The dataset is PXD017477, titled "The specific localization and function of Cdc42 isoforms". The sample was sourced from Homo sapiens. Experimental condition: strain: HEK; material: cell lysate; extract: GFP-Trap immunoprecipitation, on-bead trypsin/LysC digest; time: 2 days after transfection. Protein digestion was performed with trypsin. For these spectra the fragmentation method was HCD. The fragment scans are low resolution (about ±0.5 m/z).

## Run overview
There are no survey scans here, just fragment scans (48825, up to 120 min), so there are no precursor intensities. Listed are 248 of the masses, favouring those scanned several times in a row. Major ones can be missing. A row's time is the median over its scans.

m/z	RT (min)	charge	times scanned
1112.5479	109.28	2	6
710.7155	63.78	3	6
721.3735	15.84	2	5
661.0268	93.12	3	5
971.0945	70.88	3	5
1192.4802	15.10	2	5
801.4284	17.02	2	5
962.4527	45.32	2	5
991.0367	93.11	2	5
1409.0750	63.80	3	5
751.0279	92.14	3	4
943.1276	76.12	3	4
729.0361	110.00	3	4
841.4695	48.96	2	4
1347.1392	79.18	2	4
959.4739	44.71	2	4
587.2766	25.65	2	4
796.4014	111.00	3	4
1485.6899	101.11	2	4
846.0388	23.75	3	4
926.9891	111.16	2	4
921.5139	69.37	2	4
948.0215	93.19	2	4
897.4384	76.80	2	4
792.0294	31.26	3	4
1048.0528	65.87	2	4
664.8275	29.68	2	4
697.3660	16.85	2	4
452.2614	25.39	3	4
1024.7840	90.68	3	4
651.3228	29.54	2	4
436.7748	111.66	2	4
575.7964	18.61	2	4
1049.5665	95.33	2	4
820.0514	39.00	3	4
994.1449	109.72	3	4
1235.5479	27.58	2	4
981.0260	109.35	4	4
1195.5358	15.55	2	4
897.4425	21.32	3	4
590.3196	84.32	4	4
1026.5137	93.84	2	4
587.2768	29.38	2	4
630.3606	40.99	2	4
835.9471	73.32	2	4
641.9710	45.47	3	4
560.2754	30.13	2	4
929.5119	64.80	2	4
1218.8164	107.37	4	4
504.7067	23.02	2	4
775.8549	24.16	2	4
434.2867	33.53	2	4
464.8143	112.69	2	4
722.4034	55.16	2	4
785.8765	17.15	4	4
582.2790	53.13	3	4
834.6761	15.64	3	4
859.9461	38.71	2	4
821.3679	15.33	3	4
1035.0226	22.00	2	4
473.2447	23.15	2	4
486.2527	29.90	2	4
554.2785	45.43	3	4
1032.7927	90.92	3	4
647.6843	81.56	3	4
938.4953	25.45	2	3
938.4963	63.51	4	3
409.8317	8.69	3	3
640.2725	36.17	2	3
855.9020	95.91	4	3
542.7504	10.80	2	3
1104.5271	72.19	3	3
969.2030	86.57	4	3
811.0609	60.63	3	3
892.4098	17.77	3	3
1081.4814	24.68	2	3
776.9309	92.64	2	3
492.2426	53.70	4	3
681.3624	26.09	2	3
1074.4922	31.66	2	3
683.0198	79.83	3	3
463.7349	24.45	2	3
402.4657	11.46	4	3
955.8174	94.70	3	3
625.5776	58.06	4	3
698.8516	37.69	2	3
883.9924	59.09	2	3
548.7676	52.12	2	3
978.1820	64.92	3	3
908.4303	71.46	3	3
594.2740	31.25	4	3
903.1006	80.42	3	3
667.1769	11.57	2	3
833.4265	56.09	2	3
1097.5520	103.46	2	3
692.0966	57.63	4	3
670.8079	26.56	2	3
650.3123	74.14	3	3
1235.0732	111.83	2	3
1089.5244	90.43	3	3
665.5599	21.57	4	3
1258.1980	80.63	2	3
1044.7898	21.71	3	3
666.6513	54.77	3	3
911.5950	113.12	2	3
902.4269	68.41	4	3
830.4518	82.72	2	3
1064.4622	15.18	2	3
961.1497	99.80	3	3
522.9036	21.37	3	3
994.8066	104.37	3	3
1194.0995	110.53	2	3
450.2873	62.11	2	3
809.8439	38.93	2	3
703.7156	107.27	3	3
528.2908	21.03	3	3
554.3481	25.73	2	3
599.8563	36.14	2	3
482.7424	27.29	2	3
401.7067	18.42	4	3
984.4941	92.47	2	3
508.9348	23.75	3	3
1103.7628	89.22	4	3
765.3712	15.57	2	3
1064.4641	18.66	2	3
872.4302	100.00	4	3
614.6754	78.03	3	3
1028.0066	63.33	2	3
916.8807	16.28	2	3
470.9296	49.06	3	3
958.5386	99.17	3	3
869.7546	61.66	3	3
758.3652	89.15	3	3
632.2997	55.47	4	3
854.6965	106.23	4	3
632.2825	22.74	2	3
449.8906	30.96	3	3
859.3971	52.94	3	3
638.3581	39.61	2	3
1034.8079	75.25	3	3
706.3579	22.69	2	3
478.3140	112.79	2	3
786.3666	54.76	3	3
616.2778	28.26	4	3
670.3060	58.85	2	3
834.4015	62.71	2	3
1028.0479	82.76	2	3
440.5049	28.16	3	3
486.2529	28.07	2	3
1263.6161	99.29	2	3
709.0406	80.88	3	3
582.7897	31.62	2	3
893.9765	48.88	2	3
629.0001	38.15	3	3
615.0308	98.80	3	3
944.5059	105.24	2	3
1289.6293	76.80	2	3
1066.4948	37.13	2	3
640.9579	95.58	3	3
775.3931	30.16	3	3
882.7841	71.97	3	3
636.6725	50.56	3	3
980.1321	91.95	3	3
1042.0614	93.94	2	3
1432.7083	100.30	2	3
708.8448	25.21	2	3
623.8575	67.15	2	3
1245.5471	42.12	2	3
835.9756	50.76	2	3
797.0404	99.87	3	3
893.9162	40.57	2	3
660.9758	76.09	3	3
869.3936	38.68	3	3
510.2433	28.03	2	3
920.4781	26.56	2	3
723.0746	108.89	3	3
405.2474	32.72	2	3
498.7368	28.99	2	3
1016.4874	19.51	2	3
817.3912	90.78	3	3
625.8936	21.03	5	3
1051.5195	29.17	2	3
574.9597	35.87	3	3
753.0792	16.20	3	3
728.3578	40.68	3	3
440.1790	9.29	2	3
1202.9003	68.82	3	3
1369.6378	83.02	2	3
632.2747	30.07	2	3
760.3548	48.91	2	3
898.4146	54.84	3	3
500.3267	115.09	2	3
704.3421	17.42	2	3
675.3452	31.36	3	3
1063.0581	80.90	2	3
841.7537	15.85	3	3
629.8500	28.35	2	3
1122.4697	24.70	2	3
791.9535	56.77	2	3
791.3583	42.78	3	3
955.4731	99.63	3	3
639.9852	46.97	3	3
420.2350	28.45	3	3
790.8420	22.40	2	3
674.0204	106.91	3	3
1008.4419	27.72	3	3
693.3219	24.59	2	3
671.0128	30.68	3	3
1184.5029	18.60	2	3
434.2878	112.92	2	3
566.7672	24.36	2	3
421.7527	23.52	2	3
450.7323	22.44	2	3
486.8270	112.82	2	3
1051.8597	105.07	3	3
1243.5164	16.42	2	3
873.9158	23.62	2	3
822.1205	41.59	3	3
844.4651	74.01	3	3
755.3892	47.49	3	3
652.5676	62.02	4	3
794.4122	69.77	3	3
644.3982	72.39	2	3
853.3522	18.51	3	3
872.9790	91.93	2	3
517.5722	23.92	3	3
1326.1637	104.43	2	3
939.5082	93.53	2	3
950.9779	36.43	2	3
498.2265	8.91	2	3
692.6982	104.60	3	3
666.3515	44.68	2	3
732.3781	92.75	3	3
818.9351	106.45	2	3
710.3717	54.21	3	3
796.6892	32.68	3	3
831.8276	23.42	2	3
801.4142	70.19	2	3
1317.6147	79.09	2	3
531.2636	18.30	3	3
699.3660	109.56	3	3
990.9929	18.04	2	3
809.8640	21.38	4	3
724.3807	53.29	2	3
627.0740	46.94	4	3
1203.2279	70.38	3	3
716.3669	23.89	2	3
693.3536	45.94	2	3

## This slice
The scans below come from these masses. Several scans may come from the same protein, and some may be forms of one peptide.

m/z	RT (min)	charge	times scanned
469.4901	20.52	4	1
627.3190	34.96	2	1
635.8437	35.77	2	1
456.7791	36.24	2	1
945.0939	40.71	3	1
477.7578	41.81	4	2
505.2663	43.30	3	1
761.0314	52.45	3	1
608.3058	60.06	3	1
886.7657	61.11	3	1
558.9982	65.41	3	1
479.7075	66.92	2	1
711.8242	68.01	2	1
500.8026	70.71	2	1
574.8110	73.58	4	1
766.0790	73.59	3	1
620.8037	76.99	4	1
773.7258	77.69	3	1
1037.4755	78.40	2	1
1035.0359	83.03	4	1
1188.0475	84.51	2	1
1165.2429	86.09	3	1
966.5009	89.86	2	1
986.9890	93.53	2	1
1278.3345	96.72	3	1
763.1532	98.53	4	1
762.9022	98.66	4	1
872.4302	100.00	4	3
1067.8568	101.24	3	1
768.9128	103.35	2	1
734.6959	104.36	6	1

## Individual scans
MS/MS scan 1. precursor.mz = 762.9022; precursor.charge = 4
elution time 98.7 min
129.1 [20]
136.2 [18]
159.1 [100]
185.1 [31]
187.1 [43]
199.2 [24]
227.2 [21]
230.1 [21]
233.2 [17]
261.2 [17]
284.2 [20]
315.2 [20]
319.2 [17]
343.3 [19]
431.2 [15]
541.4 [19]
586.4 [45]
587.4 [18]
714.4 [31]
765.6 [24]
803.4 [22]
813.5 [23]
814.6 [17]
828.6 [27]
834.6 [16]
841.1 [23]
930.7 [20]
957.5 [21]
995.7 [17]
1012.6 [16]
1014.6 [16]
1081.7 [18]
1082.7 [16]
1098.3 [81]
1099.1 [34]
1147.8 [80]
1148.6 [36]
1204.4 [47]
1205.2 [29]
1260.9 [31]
Fragment annotation:
343.3 y5++
834.6 y14++
1098.3 y19++
1147.8 y20++ +V
765.6 y20+++
1204.4 y21++ +I
803.4 y21+++
1260.9 y22++ +I
841.1 y22+++
187.1 b2 +SV
261.2 y2-NH3
159.1 a2
Candidates, best first: {"SVTAGIIIVGDEILKGHTQDTNTFFLCR": 0.90}
From: FAD synthase (FLAD1, Q8NFF5)

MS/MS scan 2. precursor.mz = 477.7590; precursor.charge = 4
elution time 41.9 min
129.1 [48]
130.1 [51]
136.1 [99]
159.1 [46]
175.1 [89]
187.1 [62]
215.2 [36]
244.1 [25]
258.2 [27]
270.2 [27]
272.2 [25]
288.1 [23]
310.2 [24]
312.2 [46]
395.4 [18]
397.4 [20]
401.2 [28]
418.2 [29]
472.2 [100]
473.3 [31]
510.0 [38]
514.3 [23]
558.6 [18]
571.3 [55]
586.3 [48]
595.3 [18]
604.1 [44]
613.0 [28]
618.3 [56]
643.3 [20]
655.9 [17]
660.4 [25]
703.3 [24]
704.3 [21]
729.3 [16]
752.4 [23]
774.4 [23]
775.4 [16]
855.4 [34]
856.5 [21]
Fragment annotation:
175.1 y1 +R
288.1 y2 +L
401.2 y3 +L
472.2 y4 +A
571.3 y5 +V
395.4 y10+++
258.2 b2 +EK
187.1 b3++ +N
613.0 b10++
270.2 y2-H2O
660.4 b11-H2O++
473.3 y4 M+1
Candidates, best first: {"EKNTDHMRPDIVALLR": 0.99}
From: Unconventional myosin-IXa (MYO9A, B2RTY4)

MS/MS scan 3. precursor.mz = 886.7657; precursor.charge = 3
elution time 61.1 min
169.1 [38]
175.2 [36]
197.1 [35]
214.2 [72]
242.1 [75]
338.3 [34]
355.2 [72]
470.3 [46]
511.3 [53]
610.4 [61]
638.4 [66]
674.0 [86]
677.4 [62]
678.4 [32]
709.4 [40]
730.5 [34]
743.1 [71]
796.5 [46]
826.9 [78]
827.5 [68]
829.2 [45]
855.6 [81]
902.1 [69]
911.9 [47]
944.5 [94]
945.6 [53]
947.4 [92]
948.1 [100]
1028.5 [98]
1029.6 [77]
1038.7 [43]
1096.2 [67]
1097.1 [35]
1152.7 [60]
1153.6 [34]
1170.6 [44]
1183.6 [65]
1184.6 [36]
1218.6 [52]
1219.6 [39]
Fragment annotation:
175.2 y1 +R
511.3 y4 +AQH
610.4 y5 +V
709.4 y6 +V
796.5 y7 +S
1170.6 y11
902.1 y18++
1038.7 y21++ +CGL
1096.2 y22++ +D
1152.7 y23++ +L
242.1 b2 +QL
355.2 b3 +L
214.2 a2
Candidates, best first: {"QLLLDCGLGNGSTSESGTESVVAQHR": 0.90}
From: TATA-binding protein-associated factor 172 (BTAF1, O14981)

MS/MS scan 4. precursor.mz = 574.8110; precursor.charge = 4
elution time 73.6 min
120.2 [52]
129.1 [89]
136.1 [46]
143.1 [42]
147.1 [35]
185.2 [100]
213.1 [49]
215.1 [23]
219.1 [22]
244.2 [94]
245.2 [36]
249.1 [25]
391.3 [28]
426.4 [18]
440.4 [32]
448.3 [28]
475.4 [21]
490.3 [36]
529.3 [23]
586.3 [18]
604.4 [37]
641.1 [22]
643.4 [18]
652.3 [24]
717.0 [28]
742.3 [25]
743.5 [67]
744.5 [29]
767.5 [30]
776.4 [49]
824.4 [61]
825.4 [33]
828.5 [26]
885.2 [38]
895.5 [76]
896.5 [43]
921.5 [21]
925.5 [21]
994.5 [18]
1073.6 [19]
Fragment annotation:
147.1 y1 +K
475.4 y4 +SLK
604.4 y5 +E
767.5 y6 +Y
824.4 y7 +G
895.5 y8 +A
448.3 y8++
994.5 y9 +V
828.5 y15++
885.2 y16++ +I
213.1 b2 +VL
129.1 y1-H2O
586.3 y5-H2O
185.2 a2
652.3 b11++ or y17+++
120.2 imm. F
136.1 imm. Y
825.4 y7 M+1
896.5 y8 M+1
Candidates, best first: {"VLEWIDDKGVFVAGYESLKK": 0.99}
From: Integrator complex assembly factor WDR73 (WDR73, Q6P4I2)

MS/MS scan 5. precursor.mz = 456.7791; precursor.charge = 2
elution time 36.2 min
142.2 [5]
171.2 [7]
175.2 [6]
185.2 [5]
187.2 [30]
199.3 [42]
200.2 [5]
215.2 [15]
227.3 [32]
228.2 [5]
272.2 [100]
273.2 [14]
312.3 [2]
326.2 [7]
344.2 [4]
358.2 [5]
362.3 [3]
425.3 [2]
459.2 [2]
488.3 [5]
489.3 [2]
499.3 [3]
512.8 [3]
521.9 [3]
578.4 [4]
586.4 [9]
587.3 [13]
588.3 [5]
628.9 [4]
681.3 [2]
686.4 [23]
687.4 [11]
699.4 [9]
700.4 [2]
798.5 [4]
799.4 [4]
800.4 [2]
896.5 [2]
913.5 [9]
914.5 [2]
Fragment annotation:
175.2 y1 +R
272.2 y2 +P
488.3 y4 +TD
587.3 y5 +V
686.4 y6 +V
227.3 b2 +LL
326.2 b3 +V
425.3 b4 +V
199.3 a2
489.3 y4 M+1
588.3 y5 M+1
687.4 y6 M+1
Candidates, best first: {"LLVVTDPR": 0.99}
From: Small ribosomal subunit protein uS2 (RPSA, P08865) (or a close relative)

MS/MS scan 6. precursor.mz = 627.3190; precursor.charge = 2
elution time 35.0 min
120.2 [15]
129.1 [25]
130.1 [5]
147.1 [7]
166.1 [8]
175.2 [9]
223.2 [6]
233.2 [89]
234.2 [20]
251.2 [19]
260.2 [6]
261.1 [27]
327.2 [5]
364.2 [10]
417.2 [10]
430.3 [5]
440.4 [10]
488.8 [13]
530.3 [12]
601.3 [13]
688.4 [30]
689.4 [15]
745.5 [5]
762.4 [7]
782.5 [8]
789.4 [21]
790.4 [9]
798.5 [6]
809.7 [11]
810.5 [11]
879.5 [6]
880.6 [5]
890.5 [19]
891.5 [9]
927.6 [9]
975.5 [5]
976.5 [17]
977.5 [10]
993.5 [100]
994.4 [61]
Fragment annotation:
175.2 y1 +R
417.2 y3 +QN
530.3 y4 +I
601.3 y5 +A
688.4 y6 +S
789.4 y7 +T
890.5 y8 +T
993.5 y9 +C
261.1 b2 +FI
364.2 b3 +C
975.5 y9-H2O
976.5 y9-NH3
233.2 a2
689.4 y6 M+1
790.4 y7 M+1
891.5 y8 M+1
977.5 y9-NH3 M+1
994.4 y9 M+1
Candidates, best first: {"FICTTSAIQNR": 0.90}
From: ATP-citrate synthase (ACLY, P53396)

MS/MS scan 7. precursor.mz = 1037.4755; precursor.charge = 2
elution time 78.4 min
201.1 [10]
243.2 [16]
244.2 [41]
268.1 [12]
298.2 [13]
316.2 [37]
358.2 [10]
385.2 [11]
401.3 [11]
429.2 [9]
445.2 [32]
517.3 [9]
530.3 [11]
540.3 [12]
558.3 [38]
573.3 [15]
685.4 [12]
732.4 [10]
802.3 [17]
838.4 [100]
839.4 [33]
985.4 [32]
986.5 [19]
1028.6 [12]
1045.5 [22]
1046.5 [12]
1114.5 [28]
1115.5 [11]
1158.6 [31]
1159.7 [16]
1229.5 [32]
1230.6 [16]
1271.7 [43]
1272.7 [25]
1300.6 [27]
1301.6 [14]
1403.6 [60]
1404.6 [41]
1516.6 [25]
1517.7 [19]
Fragment annotation:
838.4 y8
985.4 y9 +F
1114.5 y10 +E
1229.5 y11 +D
1300.6 y12 +A
1403.6 y13 +C
1516.6 y14 +I
201.1 b2 +IS
316.2 b3 +D
429.2 b4 +L
558.3 b5 +E
298.2 b3-H2O
540.3 b5-H2O
401.3 a4
530.3 a5
1028.6 precursor-H2O++
839.4 y8 M+1
986.5 y9 M+1
1115.5 y10 M+1
1230.6 y11 M+1
1301.6 y12 M+1
1404.6 y13 M+1
1517.7 y14 M+1
Candidates, best first: {"ISDLEICADEFPGSSATYR": 0.90}
From: tRNA N(3)-cytidine methyltransferase METTL2A (METTL2A, Q96IZ6) (or a close relative)

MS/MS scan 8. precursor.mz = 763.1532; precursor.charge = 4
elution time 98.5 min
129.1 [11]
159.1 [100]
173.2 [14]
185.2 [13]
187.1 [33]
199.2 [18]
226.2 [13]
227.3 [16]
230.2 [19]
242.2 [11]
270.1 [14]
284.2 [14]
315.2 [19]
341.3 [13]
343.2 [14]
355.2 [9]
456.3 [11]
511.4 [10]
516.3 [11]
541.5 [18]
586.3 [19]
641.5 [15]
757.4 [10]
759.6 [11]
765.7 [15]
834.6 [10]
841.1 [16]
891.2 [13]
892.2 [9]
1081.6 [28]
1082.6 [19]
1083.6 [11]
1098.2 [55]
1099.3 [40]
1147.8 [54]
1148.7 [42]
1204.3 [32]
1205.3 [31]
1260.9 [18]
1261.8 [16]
Fragment annotation:
343.2 y5++
834.6 y14++
891.2 y15++ +L
1098.2 y19++
1147.8 y20++ +V
765.7 y20+++
1204.3 y21++ +I
1260.9 y22++ +I
841.1 y22+++
187.1 b2 +SV
456.3 b10++
341.3 b4-H2O
511.4 b6-H2O
159.1 a2
Candidates, best first: {"SVTAGIIIVGDEILKGHTQDTNTFFLCR as its M+1 isotope": 0.90}
From: FAD synthase (FLAD1, Q8NFF5)

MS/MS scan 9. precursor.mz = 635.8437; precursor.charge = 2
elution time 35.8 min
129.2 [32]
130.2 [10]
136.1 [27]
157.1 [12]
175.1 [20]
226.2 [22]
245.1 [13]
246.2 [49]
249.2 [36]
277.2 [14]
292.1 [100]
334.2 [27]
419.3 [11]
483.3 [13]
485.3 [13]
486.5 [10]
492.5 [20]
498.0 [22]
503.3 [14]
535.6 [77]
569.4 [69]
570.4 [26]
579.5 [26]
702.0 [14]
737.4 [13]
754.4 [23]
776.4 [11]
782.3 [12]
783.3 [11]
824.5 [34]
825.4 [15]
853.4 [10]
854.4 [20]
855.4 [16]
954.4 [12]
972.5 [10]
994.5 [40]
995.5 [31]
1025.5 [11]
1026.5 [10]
Fragment annotation:
175.1 y1 +R
246.2 y2 +A
737.4 y6
824.5 y7 +S
994.5 y9 +GL
498.0 y9++
579.5 y10++ +Y
277.2 b2 +LY
334.2 b3 +G
782.3 b7
1025.5 b9 +KD
157.1 y1-H2O
249.2 a2
419.3 a4
754.4 a7
136.1 imm. Y
825.4 y7 M+1
995.5 y9 M+1
Candidates, best first: {"LYGLSTFKDAR": 0.99}
From: Exocyst complex component 6 (EXOC6, Q8TAG9)

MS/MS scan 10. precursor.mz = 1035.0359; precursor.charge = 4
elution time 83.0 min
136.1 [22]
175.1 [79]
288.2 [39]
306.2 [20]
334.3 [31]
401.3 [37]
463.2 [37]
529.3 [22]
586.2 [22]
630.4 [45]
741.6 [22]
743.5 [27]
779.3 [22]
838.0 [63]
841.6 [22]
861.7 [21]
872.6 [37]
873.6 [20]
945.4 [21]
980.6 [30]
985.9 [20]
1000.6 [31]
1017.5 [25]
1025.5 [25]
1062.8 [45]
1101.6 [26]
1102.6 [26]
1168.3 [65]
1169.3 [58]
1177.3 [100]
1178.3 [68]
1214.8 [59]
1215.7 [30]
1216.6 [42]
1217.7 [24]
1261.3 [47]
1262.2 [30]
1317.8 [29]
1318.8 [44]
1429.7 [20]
Fragment annotation:
175.1 y1 +R
288.2 y2 +L
401.3 y3 +I
529.3 y4 +Q
630.4 y5 +T
743.5 y6 +L
872.6 y7 +E
1000.6 y8 +Q
1101.6 y9 +T
1216.6 y10 +D
1177.3 b22++
1261.3 b24++ +PA
1317.8 b25++ +L
1017.5 b19-H2O++
873.6 y7 M+1
1217.7 y10 M+1
Candidates, best first: {"TLHREPPAGDQEGTALHLQTSLPALSEADTQELTQILR": 0.90}
From: Synaptosomal-associated protein 47 (SNAP47, Q5SQN1)

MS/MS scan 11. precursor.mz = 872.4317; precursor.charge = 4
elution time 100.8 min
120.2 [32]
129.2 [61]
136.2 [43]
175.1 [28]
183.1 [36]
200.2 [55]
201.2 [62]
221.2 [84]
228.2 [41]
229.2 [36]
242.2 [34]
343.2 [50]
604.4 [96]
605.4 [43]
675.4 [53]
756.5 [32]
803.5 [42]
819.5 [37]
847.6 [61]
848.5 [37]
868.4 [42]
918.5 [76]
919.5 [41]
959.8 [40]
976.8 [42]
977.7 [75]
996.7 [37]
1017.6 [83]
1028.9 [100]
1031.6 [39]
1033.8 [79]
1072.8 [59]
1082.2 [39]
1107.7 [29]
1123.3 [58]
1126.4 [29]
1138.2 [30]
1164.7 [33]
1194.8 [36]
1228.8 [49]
Fragment annotation:
175.1 y1 +R
604.4 y6
675.4 y7 +A
803.5 y8 +Q
918.5 y9 +D
1031.6 y10 +L
200.2 b3++ +ERI
756.5 b6 +VEE
847.6 b14++
1033.8 b17++ +MQI
1228.8 b20++ +FNE
819.5 b20+++
228.2 y2-H2O
120.2 imm. F
136.2 imm. Y
605.4 y6 M+1
919.5 y9 M+1
Candidates, best first: {"ERIVEEANKAFEYNMQIFNELDQAGSTLAR": 0.90}
From: Heme oxygenase 2 (HMOX2, P30519)

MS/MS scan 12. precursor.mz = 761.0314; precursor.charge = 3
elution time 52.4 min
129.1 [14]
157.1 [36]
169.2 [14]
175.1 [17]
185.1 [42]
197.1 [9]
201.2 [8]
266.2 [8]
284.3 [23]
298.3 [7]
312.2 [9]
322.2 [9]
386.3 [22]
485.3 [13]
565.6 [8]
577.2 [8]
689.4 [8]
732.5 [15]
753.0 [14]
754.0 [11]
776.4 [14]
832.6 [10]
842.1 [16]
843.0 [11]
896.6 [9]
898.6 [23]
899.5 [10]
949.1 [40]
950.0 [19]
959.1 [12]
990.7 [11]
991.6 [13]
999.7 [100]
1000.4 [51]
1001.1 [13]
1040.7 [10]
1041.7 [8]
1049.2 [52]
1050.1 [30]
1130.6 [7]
Fragment annotation:
175.1 y1 +R
322.2 y2 +F
842.1 y14++
898.6 y15++ +L
949.1 y16++ +T
999.7 y17++ +T
1049.2 y18++ +V
185.1 b2 +SP
284.3 b3 +V
776.4 y13-H2O++
266.2 b3-H2O
157.1 a2 or y1-H2O
Candidates, best first: {"SPVTTLLECM[+15.9949]HKLGNSCEFR": 0.90}
From: Double-stranded RNA-specific adenosine deaminase (ADAR, P55265)

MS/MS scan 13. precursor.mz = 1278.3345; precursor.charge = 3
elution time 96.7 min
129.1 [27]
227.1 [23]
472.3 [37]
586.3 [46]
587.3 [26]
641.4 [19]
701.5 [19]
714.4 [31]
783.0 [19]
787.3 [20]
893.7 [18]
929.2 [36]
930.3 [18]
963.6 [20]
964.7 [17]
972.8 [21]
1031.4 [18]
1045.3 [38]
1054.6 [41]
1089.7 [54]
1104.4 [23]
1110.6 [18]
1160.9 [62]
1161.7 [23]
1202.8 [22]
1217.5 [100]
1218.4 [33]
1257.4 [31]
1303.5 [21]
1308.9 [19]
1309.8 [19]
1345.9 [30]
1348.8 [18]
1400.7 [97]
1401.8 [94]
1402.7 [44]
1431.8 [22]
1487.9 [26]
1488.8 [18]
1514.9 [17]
Fragment annotation:
472.3 y4
1202.8 y11
1303.5 y12 +T
1400.7 y13 +P
1308.9 y24++
227.1 b2 +LL
641.4 b6
1345.9 b12
893.7 b16++
929.2 b17++ +A
972.8 b18++ +S
1160.9 b21++ +YVN
1217.5 b22++ +L
963.6 b18-H2O++
1045.3 b19-H2O++
1401.8 y13 M+1
Candidates, best first: {"LLVVTDPRADHQPLTEASYVNLPTIALCNTDSPLR": 0.90}
From: Small ribosomal subunit protein uS2 (RPSA, P08865) (or a close relative)

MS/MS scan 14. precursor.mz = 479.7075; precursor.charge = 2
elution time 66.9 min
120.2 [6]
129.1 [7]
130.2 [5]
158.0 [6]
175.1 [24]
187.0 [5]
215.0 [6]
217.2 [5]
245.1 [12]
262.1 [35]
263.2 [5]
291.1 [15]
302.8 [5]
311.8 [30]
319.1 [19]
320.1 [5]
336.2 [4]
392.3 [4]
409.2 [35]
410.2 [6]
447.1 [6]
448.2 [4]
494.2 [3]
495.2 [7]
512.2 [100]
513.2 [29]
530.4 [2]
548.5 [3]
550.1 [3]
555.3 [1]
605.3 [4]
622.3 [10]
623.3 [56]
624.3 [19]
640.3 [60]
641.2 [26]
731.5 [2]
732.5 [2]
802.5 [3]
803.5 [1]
Fragment annotation:
495.2 a6
175.1 b2 or y1
245.1 y2-NH3 or b3-NH3
262.1 y2 or b3
Candidates, best first: {"SSSSSSSSSR": 0.60, "another sequence or form": 0.40}
From: Apoptotic chromatin condensation inducer in the nucleus (ACIN1, Q9UKV3) (or a close relative), if the peptide is right

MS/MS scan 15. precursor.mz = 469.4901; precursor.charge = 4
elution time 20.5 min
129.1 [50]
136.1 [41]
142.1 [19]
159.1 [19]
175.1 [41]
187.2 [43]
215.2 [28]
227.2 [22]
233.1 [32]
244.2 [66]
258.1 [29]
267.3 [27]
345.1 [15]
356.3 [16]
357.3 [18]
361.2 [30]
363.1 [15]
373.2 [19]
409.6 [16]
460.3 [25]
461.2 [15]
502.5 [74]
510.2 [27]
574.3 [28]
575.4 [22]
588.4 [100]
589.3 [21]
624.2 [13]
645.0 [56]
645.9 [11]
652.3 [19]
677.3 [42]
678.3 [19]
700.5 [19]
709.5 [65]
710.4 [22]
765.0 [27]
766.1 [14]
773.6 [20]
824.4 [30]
Fragment annotation:
175.1 y1 +R
267.3 y4++ +MAR
502.5 y9++
588.4 y11++ +GD
645.0 y12++ +I
709.5 y13++ +E
773.6 y14++ +Q
215.2 b2 +LT
187.2 a2
700.5 b6 or y13-H2O++
Candidates, best first: {"LTDQEIGDGKGLDMARR": 0.99}
From: Brefeldin A-inhibited guanine nucleotide-exchange protein 2 (ARFGEF2, Q9Y6D5)

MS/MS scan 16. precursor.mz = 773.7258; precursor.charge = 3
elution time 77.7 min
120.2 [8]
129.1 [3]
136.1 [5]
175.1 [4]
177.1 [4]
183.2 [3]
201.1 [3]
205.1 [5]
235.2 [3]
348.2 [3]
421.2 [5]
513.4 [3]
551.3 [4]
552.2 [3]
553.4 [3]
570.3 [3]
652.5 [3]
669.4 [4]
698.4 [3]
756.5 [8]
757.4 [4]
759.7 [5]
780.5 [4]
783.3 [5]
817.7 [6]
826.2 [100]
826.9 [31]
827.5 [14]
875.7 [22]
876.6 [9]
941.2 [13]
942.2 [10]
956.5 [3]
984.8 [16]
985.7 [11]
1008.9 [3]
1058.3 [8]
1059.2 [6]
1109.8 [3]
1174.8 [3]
Fragment annotation:
175.1 y1 +R
513.4 y4 +PQL
756.5 y6 +SR
875.7 y15++
941.2 y16++ +M
984.8 y17++ +S
1058.3 y18++ +F
1109.8 y19++ +C
205.1 b2 +TC
570.3 b5 +FSM
652.5 y5-NH3
421.2 b4-H2O
177.1 a2
826.2 y14++ or b15++
120.2 imm. F
757.4 y6 M+1
Candidates, best first: {"TCFSMVPALQQELDSRPQLR": 0.90}
From: Isochorismatase domain-containing protein 2 (ISOC2, Q96AB3)

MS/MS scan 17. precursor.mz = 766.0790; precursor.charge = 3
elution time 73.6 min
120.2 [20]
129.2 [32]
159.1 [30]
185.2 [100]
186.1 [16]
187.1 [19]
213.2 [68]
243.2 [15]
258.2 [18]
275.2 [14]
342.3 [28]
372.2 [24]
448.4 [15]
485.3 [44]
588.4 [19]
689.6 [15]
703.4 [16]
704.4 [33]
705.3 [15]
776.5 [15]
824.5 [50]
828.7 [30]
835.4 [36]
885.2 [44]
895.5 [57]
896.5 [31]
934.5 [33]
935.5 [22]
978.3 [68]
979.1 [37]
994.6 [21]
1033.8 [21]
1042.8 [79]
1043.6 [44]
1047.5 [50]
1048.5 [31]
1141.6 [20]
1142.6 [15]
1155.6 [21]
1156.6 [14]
Same neutral mass as scan 4, at another charge and at about the same time. The peaks in common include that scan's b2, y7, y8, y8++, y9, y15++ and y16++.
Fragment annotation:
275.2 y2 +KK
824.5 y7
895.5 y8 +A
448.4 y8++
994.6 y9 +V
1141.6 y10 +F
828.7 y15++
885.2 y16++ +I
978.3 y17++ +W
1042.8 y18++ +E
213.2 b2 +VL
342.3 b3 +E
1155.6 b10
129.2 y1-H2O
258.2 y2-NH3
1033.8 y18-H2O++
185.2 a2
120.2 imm. F
159.1 imm. W
896.5 y8 M+1
1142.6 y10 M+1
1156.6 b10 M+1
Candidates, best first: {"VLEWIDDKGVFVAGYESLKK": 0.90}
From: Integrator complex assembly factor WDR73 (WDR73, Q6P4I2)

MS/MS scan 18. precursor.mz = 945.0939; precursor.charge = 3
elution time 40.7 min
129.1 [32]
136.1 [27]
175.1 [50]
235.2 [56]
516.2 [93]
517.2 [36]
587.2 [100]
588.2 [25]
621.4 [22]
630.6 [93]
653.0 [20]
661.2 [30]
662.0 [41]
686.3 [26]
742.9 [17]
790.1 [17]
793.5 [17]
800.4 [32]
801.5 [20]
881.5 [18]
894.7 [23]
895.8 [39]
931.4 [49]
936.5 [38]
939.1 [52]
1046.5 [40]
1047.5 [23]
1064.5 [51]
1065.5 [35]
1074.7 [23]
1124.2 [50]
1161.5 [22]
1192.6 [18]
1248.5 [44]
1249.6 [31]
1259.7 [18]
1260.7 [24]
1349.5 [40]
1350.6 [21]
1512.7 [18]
Fragment annotation:
175.1 y1 +R
516.2 y4 +PED
587.2 y5 +A
686.3 y6 +V
800.4 y7 +N
931.4 y8 +M
1046.5 y9 +D
1161.5 y10 +D
1248.5 y11 +S
1349.5 y12 +T
1512.7 y13 +Y
621.4 b5
1064.5 b9
1192.6 b10 +K
661.2 b11++ +E
742.9 b12++ +Y
793.5 b13++ +T
894.7 b15++ +SD
1074.7 b18++ +DMN
1124.2 b19++ +V
235.2 a2
939.1 precursor-H2O+++
136.1 imm. Y
517.2 y4 M+1
588.2 y5 M+1
801.5 y7 M+1
1065.5 b9 M+1
1249.6 y11 M+1
1350.6 y12 M+1
Candidates, best first: {"YVSDRPQAFKEYTSDDMNVAPEDR": 0.99}
From: Brefeldin A-inhibited guanine nucleotide-exchange protein 1 (ARFGEF1, Q9Y6D6)

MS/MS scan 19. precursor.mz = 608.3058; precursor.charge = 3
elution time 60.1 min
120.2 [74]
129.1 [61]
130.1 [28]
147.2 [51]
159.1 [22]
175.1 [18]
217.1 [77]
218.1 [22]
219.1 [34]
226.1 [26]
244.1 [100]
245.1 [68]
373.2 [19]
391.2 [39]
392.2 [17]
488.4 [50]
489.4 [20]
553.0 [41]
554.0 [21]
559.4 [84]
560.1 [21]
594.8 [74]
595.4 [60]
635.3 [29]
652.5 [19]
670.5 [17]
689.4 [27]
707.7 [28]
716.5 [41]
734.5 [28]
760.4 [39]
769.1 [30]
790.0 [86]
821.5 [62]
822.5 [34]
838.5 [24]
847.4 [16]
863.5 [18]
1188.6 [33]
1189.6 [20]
Fragment annotation:
147.2 y1 +K
244.1 y2 +P
391.2 y3 +F
734.5 y6 +KQS
863.5 y7 +E
1188.6 y10 +PDL
594.8 y10++
652.5 y11++ +D
716.5 y12++ +Q
790.0 y13++ +F
838.5 y14++ +P
559.4 y14+++
635.3 b5
847.4 b7 +PD
129.1 y1-H2O
226.1 y2-H2O
373.2 y3-H2O
217.1 a2
120.2 imm. F
1189.6 y10 M+1
Candidates, best first: {"FPFQDPDLEKQSFPK": 0.99}
From: Exocyst complex component 6 (EXOC6, Q8TAG9)

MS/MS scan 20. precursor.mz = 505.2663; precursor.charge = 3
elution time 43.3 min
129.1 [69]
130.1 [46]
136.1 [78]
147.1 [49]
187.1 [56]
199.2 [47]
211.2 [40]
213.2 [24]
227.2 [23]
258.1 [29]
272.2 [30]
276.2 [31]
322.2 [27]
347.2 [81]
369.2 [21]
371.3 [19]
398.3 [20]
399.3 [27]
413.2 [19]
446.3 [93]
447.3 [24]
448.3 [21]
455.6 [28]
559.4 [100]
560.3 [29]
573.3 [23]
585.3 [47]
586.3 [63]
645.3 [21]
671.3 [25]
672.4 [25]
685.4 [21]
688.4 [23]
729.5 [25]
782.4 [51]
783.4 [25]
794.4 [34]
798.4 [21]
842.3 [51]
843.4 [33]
Fragment annotation:
147.1 y1 +K
276.2 y2 +E
347.2 y3 +A
446.3 y4 +V
559.4 y5 +L
729.5 y7 +GL
398.3 b3 +YPH
671.3 b6 +CAV
842.3 b8 +NG
129.1 y1-H2O
258.1 y2-H2O
136.1 imm. Y
447.3 y4 M+1
560.3 y5 M+1
843.4 b8 M+1
Candidates, best first: {"YPHCAVNGLLVAEK": 0.90}
From: ER membrane protein complex subunit 8 (EMC8, O43402)

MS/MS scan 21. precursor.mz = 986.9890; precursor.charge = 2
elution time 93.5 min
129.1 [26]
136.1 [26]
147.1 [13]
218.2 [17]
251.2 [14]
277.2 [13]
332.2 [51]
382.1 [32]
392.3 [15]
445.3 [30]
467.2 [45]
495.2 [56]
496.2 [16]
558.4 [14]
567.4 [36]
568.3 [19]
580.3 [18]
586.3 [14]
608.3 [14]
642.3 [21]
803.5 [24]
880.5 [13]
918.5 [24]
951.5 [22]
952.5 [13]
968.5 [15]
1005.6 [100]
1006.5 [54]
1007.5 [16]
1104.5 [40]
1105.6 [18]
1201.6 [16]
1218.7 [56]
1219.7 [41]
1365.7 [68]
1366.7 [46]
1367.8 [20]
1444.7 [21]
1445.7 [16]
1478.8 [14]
Fragment annotation:
147.1 y1 +K
218.2 y2 +A
445.3 y4 +NL
558.4 y5 +L
803.5 y8 +SSA
918.5 y9 +D
1005.6 y10 +S
1104.5 y11 +V
1218.7 y12 +N
1365.7 y13 +F
1478.8 y14 +L
332.2 b3 +ICD
495.2 b4 +Y
608.3 b5 +L
968.5 b8 +FNV
129.1 y1-H2O
1201.6 y12-NH3
951.5 b8-NH3
467.2 a4
580.3 a5
136.1 imm. Y
496.2 b4 M+1
952.5 b8-NH3 M+1
1006.5 y10 M+1
1105.6 y11 M+1
1219.7 y12 M+1
1366.7 y13 M+1
Candidates, best first: {"ICDYLFNVSDSSALNLAK": 0.90}
From: Double-stranded RNA-specific adenosine deaminase (ADAR, P55265)

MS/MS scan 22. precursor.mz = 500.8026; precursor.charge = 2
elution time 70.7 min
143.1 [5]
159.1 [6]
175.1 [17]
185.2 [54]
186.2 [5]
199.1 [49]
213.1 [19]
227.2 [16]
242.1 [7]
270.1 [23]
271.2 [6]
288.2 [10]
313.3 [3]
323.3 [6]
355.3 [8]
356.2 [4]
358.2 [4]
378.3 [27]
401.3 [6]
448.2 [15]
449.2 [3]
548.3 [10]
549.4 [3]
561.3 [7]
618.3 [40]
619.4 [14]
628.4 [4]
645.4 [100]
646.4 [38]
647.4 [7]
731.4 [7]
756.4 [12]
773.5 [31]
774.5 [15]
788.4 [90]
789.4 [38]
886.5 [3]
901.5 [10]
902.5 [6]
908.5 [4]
Fragment annotation:
175.1 y1 +R
288.2 y2 +L
448.2 y4 +GC
561.3 y5 +L
618.3 y6 +G
731.4 y7 +L
788.4 y8 +G
901.5 y9 +L
213.1 b2 +VL
270.1 b3 +G
185.2 a2
242.1 a3
355.3 a4
449.2 y4 M+1
619.4 y6 M+1
789.4 y8 M+1
902.5 y9 M+1
Candidates, best first: {"VLGLGLGCLR": 0.90}
From: Tudor-interacting repair regulator protein (NUDT16L1, Q9BRJ7)

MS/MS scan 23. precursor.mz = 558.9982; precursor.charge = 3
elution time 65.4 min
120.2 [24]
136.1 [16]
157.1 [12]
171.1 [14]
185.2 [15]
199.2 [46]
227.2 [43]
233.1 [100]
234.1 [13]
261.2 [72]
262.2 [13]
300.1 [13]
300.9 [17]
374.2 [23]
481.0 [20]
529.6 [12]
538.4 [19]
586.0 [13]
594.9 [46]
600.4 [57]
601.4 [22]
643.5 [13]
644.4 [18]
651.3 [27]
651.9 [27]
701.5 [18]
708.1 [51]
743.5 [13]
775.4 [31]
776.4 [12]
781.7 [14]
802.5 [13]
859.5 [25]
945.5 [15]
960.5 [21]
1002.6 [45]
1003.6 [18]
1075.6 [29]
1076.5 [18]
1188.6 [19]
Fragment annotation:
701.5 y6
802.5 y7 +T
859.5 y8 +G
960.5 y9 +T
481.0 y9++
1188.6 y11 +LD
594.9 y11++
651.3 y12++ +L
708.1 y13++ +I
781.7 y14++ +F
261.2 b2 +LF
374.2 b3 +I
586.0 y11-H2O++
233.1 a2
300.9 y5++ or b5++
538.4 y10++ or b10++
600.4 y5 or b5
1075.6 y10 or b10
120.2 imm. F
Candidates, best first: {"LFILLDTGTTPVTRK": 0.99}
From: TATA-binding protein-associated factor 172 (BTAF1, O14981)

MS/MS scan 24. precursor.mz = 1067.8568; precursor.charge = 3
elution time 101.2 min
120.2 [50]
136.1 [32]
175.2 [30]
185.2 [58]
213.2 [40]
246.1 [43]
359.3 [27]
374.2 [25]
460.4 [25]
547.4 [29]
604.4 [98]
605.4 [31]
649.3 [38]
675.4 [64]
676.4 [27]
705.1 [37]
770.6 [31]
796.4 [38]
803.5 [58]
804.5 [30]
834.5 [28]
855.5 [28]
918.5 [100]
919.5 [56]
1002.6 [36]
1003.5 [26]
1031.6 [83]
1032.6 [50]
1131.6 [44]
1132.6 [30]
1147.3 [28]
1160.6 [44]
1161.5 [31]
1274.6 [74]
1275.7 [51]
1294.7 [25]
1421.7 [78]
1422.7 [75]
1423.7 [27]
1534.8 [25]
Compared with scan 11, the neutral mass is about 285.15 Da lighter. Shared peaks include that scan's y1, y6, y7, y8, y9 and y10. Shifted by that mass, divided by the ion's charge: scan 11's b14++ to 705.1 (b12++ here).
Fragment annotation:
175.2 y1 +R
246.1 y2 +A
359.3 y3 +L
460.4 y4 +T
547.4 y5 +S
604.4 y6 +G
675.4 y7 +A
803.5 y8 +Q
918.5 y9 +D
1031.6 y10 +L
1160.6 y11 +E
1274.6 y12 +N
1421.7 y13 +F
1534.8 y14 +I
213.2 b2 +IV
855.5 b8
1002.6 b9 +F
1131.6 b10 +E
1294.7 b11 +Y
705.1 b12++ +N
770.6 b13++ +M
834.5 b14++ +Q
185.2 a2
120.2 imm. F
136.1 imm. Y
605.4 y6 M+1
676.4 y7 M+1
804.5 y8 M+1
919.5 y9 M+1
1003.5 b9 M+1
1032.6 y10 M+1
1132.6 b10 M+1
1161.5 y11 M+1
1275.7 y12 M+1
1422.7 y13 M+1
Candidates, best first: {"IVEEANKAFEYNMQIFNELDQAGSTLAR": 0.99}
From: Heme oxygenase 2 (HMOX2, P30519)

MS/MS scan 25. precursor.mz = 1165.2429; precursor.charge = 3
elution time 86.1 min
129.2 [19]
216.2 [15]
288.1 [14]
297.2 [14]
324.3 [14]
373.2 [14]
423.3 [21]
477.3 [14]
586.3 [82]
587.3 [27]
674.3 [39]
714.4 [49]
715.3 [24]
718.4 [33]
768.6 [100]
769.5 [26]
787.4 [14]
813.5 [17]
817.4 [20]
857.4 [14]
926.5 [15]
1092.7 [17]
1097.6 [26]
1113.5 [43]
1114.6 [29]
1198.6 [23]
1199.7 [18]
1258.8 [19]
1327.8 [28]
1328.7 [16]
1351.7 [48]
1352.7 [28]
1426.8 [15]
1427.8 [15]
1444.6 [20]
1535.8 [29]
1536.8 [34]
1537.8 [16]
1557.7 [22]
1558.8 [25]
Fragment annotation:
674.3 y6
787.4 y7 +L
1113.5 y10 +PTQ
1535.8 y14
768.6 y14++
857.4 b7
1444.6 b14
1557.7 b15 +L
297.2 b3-H2O
1198.6 b11-NH3
1114.6 y10 M+1
1199.7 b11-NH3 M+1
1536.8 y14 M+1
1558.8 b15 M+1
Candidates, best first: {"INSFEEHVASTSAALPSCLPPEVPTQLPGQNMK as its M+1 isotope": 0.90}
From: 6-phosphofructo-2-kinase/fructose-2,6-bisphosphatase 3 (PFKFB3, Q16875)

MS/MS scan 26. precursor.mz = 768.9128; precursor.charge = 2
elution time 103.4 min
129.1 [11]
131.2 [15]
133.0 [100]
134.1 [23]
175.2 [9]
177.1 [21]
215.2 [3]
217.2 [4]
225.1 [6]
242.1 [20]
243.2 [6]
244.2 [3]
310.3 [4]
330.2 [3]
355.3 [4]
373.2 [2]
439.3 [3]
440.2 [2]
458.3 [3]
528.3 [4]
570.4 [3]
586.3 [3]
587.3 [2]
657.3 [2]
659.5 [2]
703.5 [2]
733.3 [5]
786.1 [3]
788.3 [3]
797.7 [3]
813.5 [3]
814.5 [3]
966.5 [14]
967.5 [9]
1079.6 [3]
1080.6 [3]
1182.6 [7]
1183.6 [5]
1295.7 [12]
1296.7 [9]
Fragment annotation:
528.3 y4
657.3 y5 +E
966.5 y8 +PVL
1079.6 y9 +L
1182.6 y10 +C
1295.7 y11 +L
242.1 b2 +LQ
355.3 b3 +L
458.3 b4 +C
129.1 y1-H2O
217.2 y2-NH3
703.5 y12-H2O++
225.1 b2-NH3
967.5 y8 M+1
1183.6 y10 M+1
1296.7 y11 M+1
Candidates, best first: {"LQLCLPVLEMYSK": 0.90}
From: Exocyst complex component 6 (EXOC6, Q8TAG9)

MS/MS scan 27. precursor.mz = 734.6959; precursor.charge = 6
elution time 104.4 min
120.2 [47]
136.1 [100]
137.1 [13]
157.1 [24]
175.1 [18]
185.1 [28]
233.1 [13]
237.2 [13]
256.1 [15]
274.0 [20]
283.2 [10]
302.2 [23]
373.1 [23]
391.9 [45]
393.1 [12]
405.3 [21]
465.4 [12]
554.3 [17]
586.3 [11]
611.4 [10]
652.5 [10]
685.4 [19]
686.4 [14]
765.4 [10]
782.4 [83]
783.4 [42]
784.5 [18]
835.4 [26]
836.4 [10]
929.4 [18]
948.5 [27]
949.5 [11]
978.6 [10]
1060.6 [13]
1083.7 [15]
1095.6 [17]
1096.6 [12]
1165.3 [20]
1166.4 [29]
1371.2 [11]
Fragment annotation:
175.1 y1 +R
554.3 y4 +ELH
685.4 y5 +M
782.4 y6 +P
391.9 y6++
929.4 y7 +F
465.4 y7++
185.1 b2 +LA
765.4 y6-NH3
120.2 imm. F
136.1 imm. Y
783.4 y6 M+1
Candidates, best first: {"LATTALYFTYSALEEEMERNKDHPAFAPLYFPMELHR as its M+1 isotope": 0.60, "another sequence or form": 0.40}
From: Heme oxygenase 2 (HMOX2, P30519), if the peptide is right

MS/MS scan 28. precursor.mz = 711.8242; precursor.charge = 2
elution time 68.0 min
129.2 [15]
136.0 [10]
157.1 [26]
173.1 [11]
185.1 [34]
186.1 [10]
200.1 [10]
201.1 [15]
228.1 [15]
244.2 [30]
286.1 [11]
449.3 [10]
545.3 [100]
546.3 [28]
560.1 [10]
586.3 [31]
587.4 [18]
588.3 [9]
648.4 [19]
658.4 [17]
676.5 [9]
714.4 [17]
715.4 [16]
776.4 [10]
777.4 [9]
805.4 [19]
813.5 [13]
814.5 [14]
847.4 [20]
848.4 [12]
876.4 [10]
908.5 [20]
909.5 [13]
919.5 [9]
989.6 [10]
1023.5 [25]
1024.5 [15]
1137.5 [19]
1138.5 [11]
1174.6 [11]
Fragment annotation:
244.2 y2 +PK
545.3 y5 +PCT
658.4 y6 +I
805.4 y7 +F
908.5 y8 +C
1023.5 y9 +D
1137.5 y10 +N
173.1 b2 +GD
286.1 b3 +L
129.2 y1-H2O
546.3 y5 M+1
909.5 y8 M+1
1024.5 y9 M+1
1138.5 y10 M+1
Candidates, best first: {"GDLNDCFIPCTPK": 0.90}
From: C-1-tetrahydrofolate synthase, cytoplasmic (MTHFD1, P11586)

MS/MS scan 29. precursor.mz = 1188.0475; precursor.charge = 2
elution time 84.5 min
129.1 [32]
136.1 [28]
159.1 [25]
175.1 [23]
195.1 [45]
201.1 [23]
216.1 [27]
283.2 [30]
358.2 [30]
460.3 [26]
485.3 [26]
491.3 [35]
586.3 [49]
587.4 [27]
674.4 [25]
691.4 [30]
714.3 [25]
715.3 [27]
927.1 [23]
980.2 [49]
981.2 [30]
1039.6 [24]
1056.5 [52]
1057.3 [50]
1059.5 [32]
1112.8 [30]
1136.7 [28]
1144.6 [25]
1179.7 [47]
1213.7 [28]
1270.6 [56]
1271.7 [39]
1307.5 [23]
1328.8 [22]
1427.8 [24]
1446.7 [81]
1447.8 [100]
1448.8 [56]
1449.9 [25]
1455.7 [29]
Fragment annotation:
175.1 y1 +R
491.3 y5
691.4 y7 +SL
1059.5 y11
1213.7 y13 +PG
1270.6 y14 +G
1455.7 y16 +GQ
586.3 y6-H2O
674.4 y7-NH3
715.3 b7-H2O
1144.6 b11-NH3
1271.7 y14 M+1
Candidates, best first: {"WCAEVGSWGQGPGPSIASLGSDGR as its M+1 isotope": 0.90}
From: Integrator complex assembly factor WDR73 (WDR73, Q6P4I2)

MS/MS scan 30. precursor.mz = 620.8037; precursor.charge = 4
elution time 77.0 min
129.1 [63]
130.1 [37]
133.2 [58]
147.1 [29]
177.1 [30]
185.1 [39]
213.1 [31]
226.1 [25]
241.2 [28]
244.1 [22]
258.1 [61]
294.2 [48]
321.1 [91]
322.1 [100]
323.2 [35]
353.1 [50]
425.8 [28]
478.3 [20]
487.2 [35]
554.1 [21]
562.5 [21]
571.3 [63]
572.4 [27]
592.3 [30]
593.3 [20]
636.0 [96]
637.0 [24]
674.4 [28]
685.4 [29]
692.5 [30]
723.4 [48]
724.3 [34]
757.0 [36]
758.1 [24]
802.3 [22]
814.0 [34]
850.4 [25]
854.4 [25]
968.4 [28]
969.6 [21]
Fragment annotation:
147.1 y1 +K
294.2 y2 +F
478.3 y4 +AI
592.3 y5 +N
723.4 y6 +M
854.4 y7 +M
968.4 y8 +N
571.3 b9++
636.0 b10++ +E
692.5 b11++ +I
757.0 b12++ +E
814.0 b13++ +N
129.1 a1 or y1-H2O
969.6 y8 M+1
Candidates, best first: {"RKELQENQDEIENMMNAIFK": 0.99}
From: Cohesin subunit SA-2 (STAG2, Q8N3U4)

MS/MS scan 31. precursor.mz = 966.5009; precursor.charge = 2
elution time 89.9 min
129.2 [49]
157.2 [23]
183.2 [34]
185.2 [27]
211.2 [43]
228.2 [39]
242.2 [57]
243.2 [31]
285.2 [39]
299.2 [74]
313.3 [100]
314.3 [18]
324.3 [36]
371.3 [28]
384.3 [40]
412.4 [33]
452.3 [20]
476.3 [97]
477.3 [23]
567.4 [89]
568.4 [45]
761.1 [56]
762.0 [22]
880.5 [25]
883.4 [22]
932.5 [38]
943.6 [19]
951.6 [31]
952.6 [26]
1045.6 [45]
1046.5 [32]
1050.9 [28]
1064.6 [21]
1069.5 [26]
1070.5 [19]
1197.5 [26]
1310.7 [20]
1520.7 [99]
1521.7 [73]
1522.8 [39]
Fragment annotation:
476.3 y4
883.4 y7 +YMI
1069.5 y9 +GE
1197.5 y10 +Q
1310.7 y11 +I
1520.7 y13 +PL
761.1 y13++
185.2 b2 +AI
242.2 b3 +G
313.3 b4 +A
412.4 b5 +V
129.2 y1-H2O
157.2 a2
285.2 a4
384.3 a5
477.3 y4 M+1
1070.5 y9 M+1
1521.7 y13 M+1
Candidates, best first: {"AIGAVPLIQGEYMIPCEK": 0.90}
From: Cathepsin D (CTSD, P07339)

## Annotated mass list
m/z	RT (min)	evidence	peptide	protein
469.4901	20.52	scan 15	LTDQEIGDGKGLDMARR	ARFGEF2
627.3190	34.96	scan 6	FICTTSAIQNR	ACLY
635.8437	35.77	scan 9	LYGLSTFKDAR	EXOC6
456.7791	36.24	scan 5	LLVVTDPR	RPSA (or a close relative)
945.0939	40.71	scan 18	YVSDRPQAFKEYTSDDMNVAPEDR	ARFGEF1
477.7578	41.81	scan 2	EKNTDHMRPDIVALLR	MYO9A
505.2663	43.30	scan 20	YPHCAVNGLLVAEK	EMC8
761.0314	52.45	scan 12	SPVTTLLECM[+15.9949]HKLGNSCEFR	ADAR
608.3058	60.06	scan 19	FPFQDPDLEKQSFPK	EXOC6
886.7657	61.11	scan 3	QLLLDCGLGNGSTSESGTESVVAQHR	BTAF1
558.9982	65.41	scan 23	LFILLDTGTTPVTRK	BTAF1
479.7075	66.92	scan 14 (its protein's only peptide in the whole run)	SSSSSSSSSR (uncertain)	ACIN1 (or a close relative), if the peptide is right (rests on one peptide)
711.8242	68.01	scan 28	GDLNDCFIPCTPK	MTHFD1
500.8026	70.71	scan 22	VLGLGLGCLR	NUDT16L1
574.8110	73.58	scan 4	VLEWIDDKGVFVAGYESLKK	WDR73
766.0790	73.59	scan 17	VLEWIDDKGVFVAGYESLKK	WDR73
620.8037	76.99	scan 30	RKELQENQDEIENMMNAIFK	STAG2
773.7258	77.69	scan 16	TCFSMVPALQQELDSRPQLR	ISOC2
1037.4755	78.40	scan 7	ISDLEICADEFPGSSATYR	METTL2A (or a close relative)
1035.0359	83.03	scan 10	TLHREPPAGDQEGTALHLQTSLPALSEADTQELTQILR	SNAP47
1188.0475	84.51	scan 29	WCAEVGSWGQGPGPSIASLGSDGR as its M+1 isotope	WDR73
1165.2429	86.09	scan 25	INSFEEHVASTSAALPSCLPPEVPTQLPGQNMK as its M+1 isotope	PFKFB3
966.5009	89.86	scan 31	AIGAVPLIQGEYMIPCEK	CTSD
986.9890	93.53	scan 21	ICDYLFNVSDSSALNLAK	ADAR
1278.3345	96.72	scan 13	LLVVTDPRADHQPLTEASYVNLPTIALCNTDSPLR	RPSA (or a close relative)
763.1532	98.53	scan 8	SVTAGIIIVGDEILKGHTQDTNTFFLCR as its M+1 isotope	FLAD1
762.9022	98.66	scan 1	SVTAGIIIVGDEILKGHTQDTNTFFLCR	FLAD1
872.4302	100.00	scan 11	ERIVEEANKAFEYNMQIFNELDQAGSTLAR	HMOX2
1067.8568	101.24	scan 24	IVEEANKAFEYNMQIFNELDQAGSTLAR	HMOX2
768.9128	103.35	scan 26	LQLCLPVLEMYSK	EXOC6
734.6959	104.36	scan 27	LATTALYFTYSALEEEMERNKDHPAFAPLYFPMELHR as its M+1 isotope (uncertain)	HMOX2, if the peptide is right

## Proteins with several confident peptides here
- Scans 3 and 23: 2 peptides of TATA-binding protein-associated factor 172 (BTAF1, O14981). These scans cover residues 9-23 and 1621-1646 of its 1849 residues.
- Scans 4, 17 and 29: 2 peptides of Integrator complex assembly factor WDR73 (WDR73, Q6P4I2). These scans cover residues 29-48 and 226-249 of its 378 residues.
- Scans 5 and 13: 2 peptides of Small ribosomal subunit protein uS2 (RPSA, P08865). These scans cover residues 121-155 of its 295 residues. Each could also come from a close relative.
- Scans 9, 19 and 26: 3 peptides of Exocyst complex component 6 (EXOC6, Q8TAG9). These scans cover residues 132-144, 463-477 and 584-594 of its 804 residues.
- Scans 11 and 24: 2 peptides of Heme oxygenase 2 (HMOX2, P30519). These scans cover residues 217-246 of its 316 residues. Scan 27 may belong here too.
- Scans 12 and 21: 2 peptides of Double-stranded RNA-specific adenosine deaminase (ADAR, P55265). These scans cover residues 303-320 and 614-633 of its 1226 residues.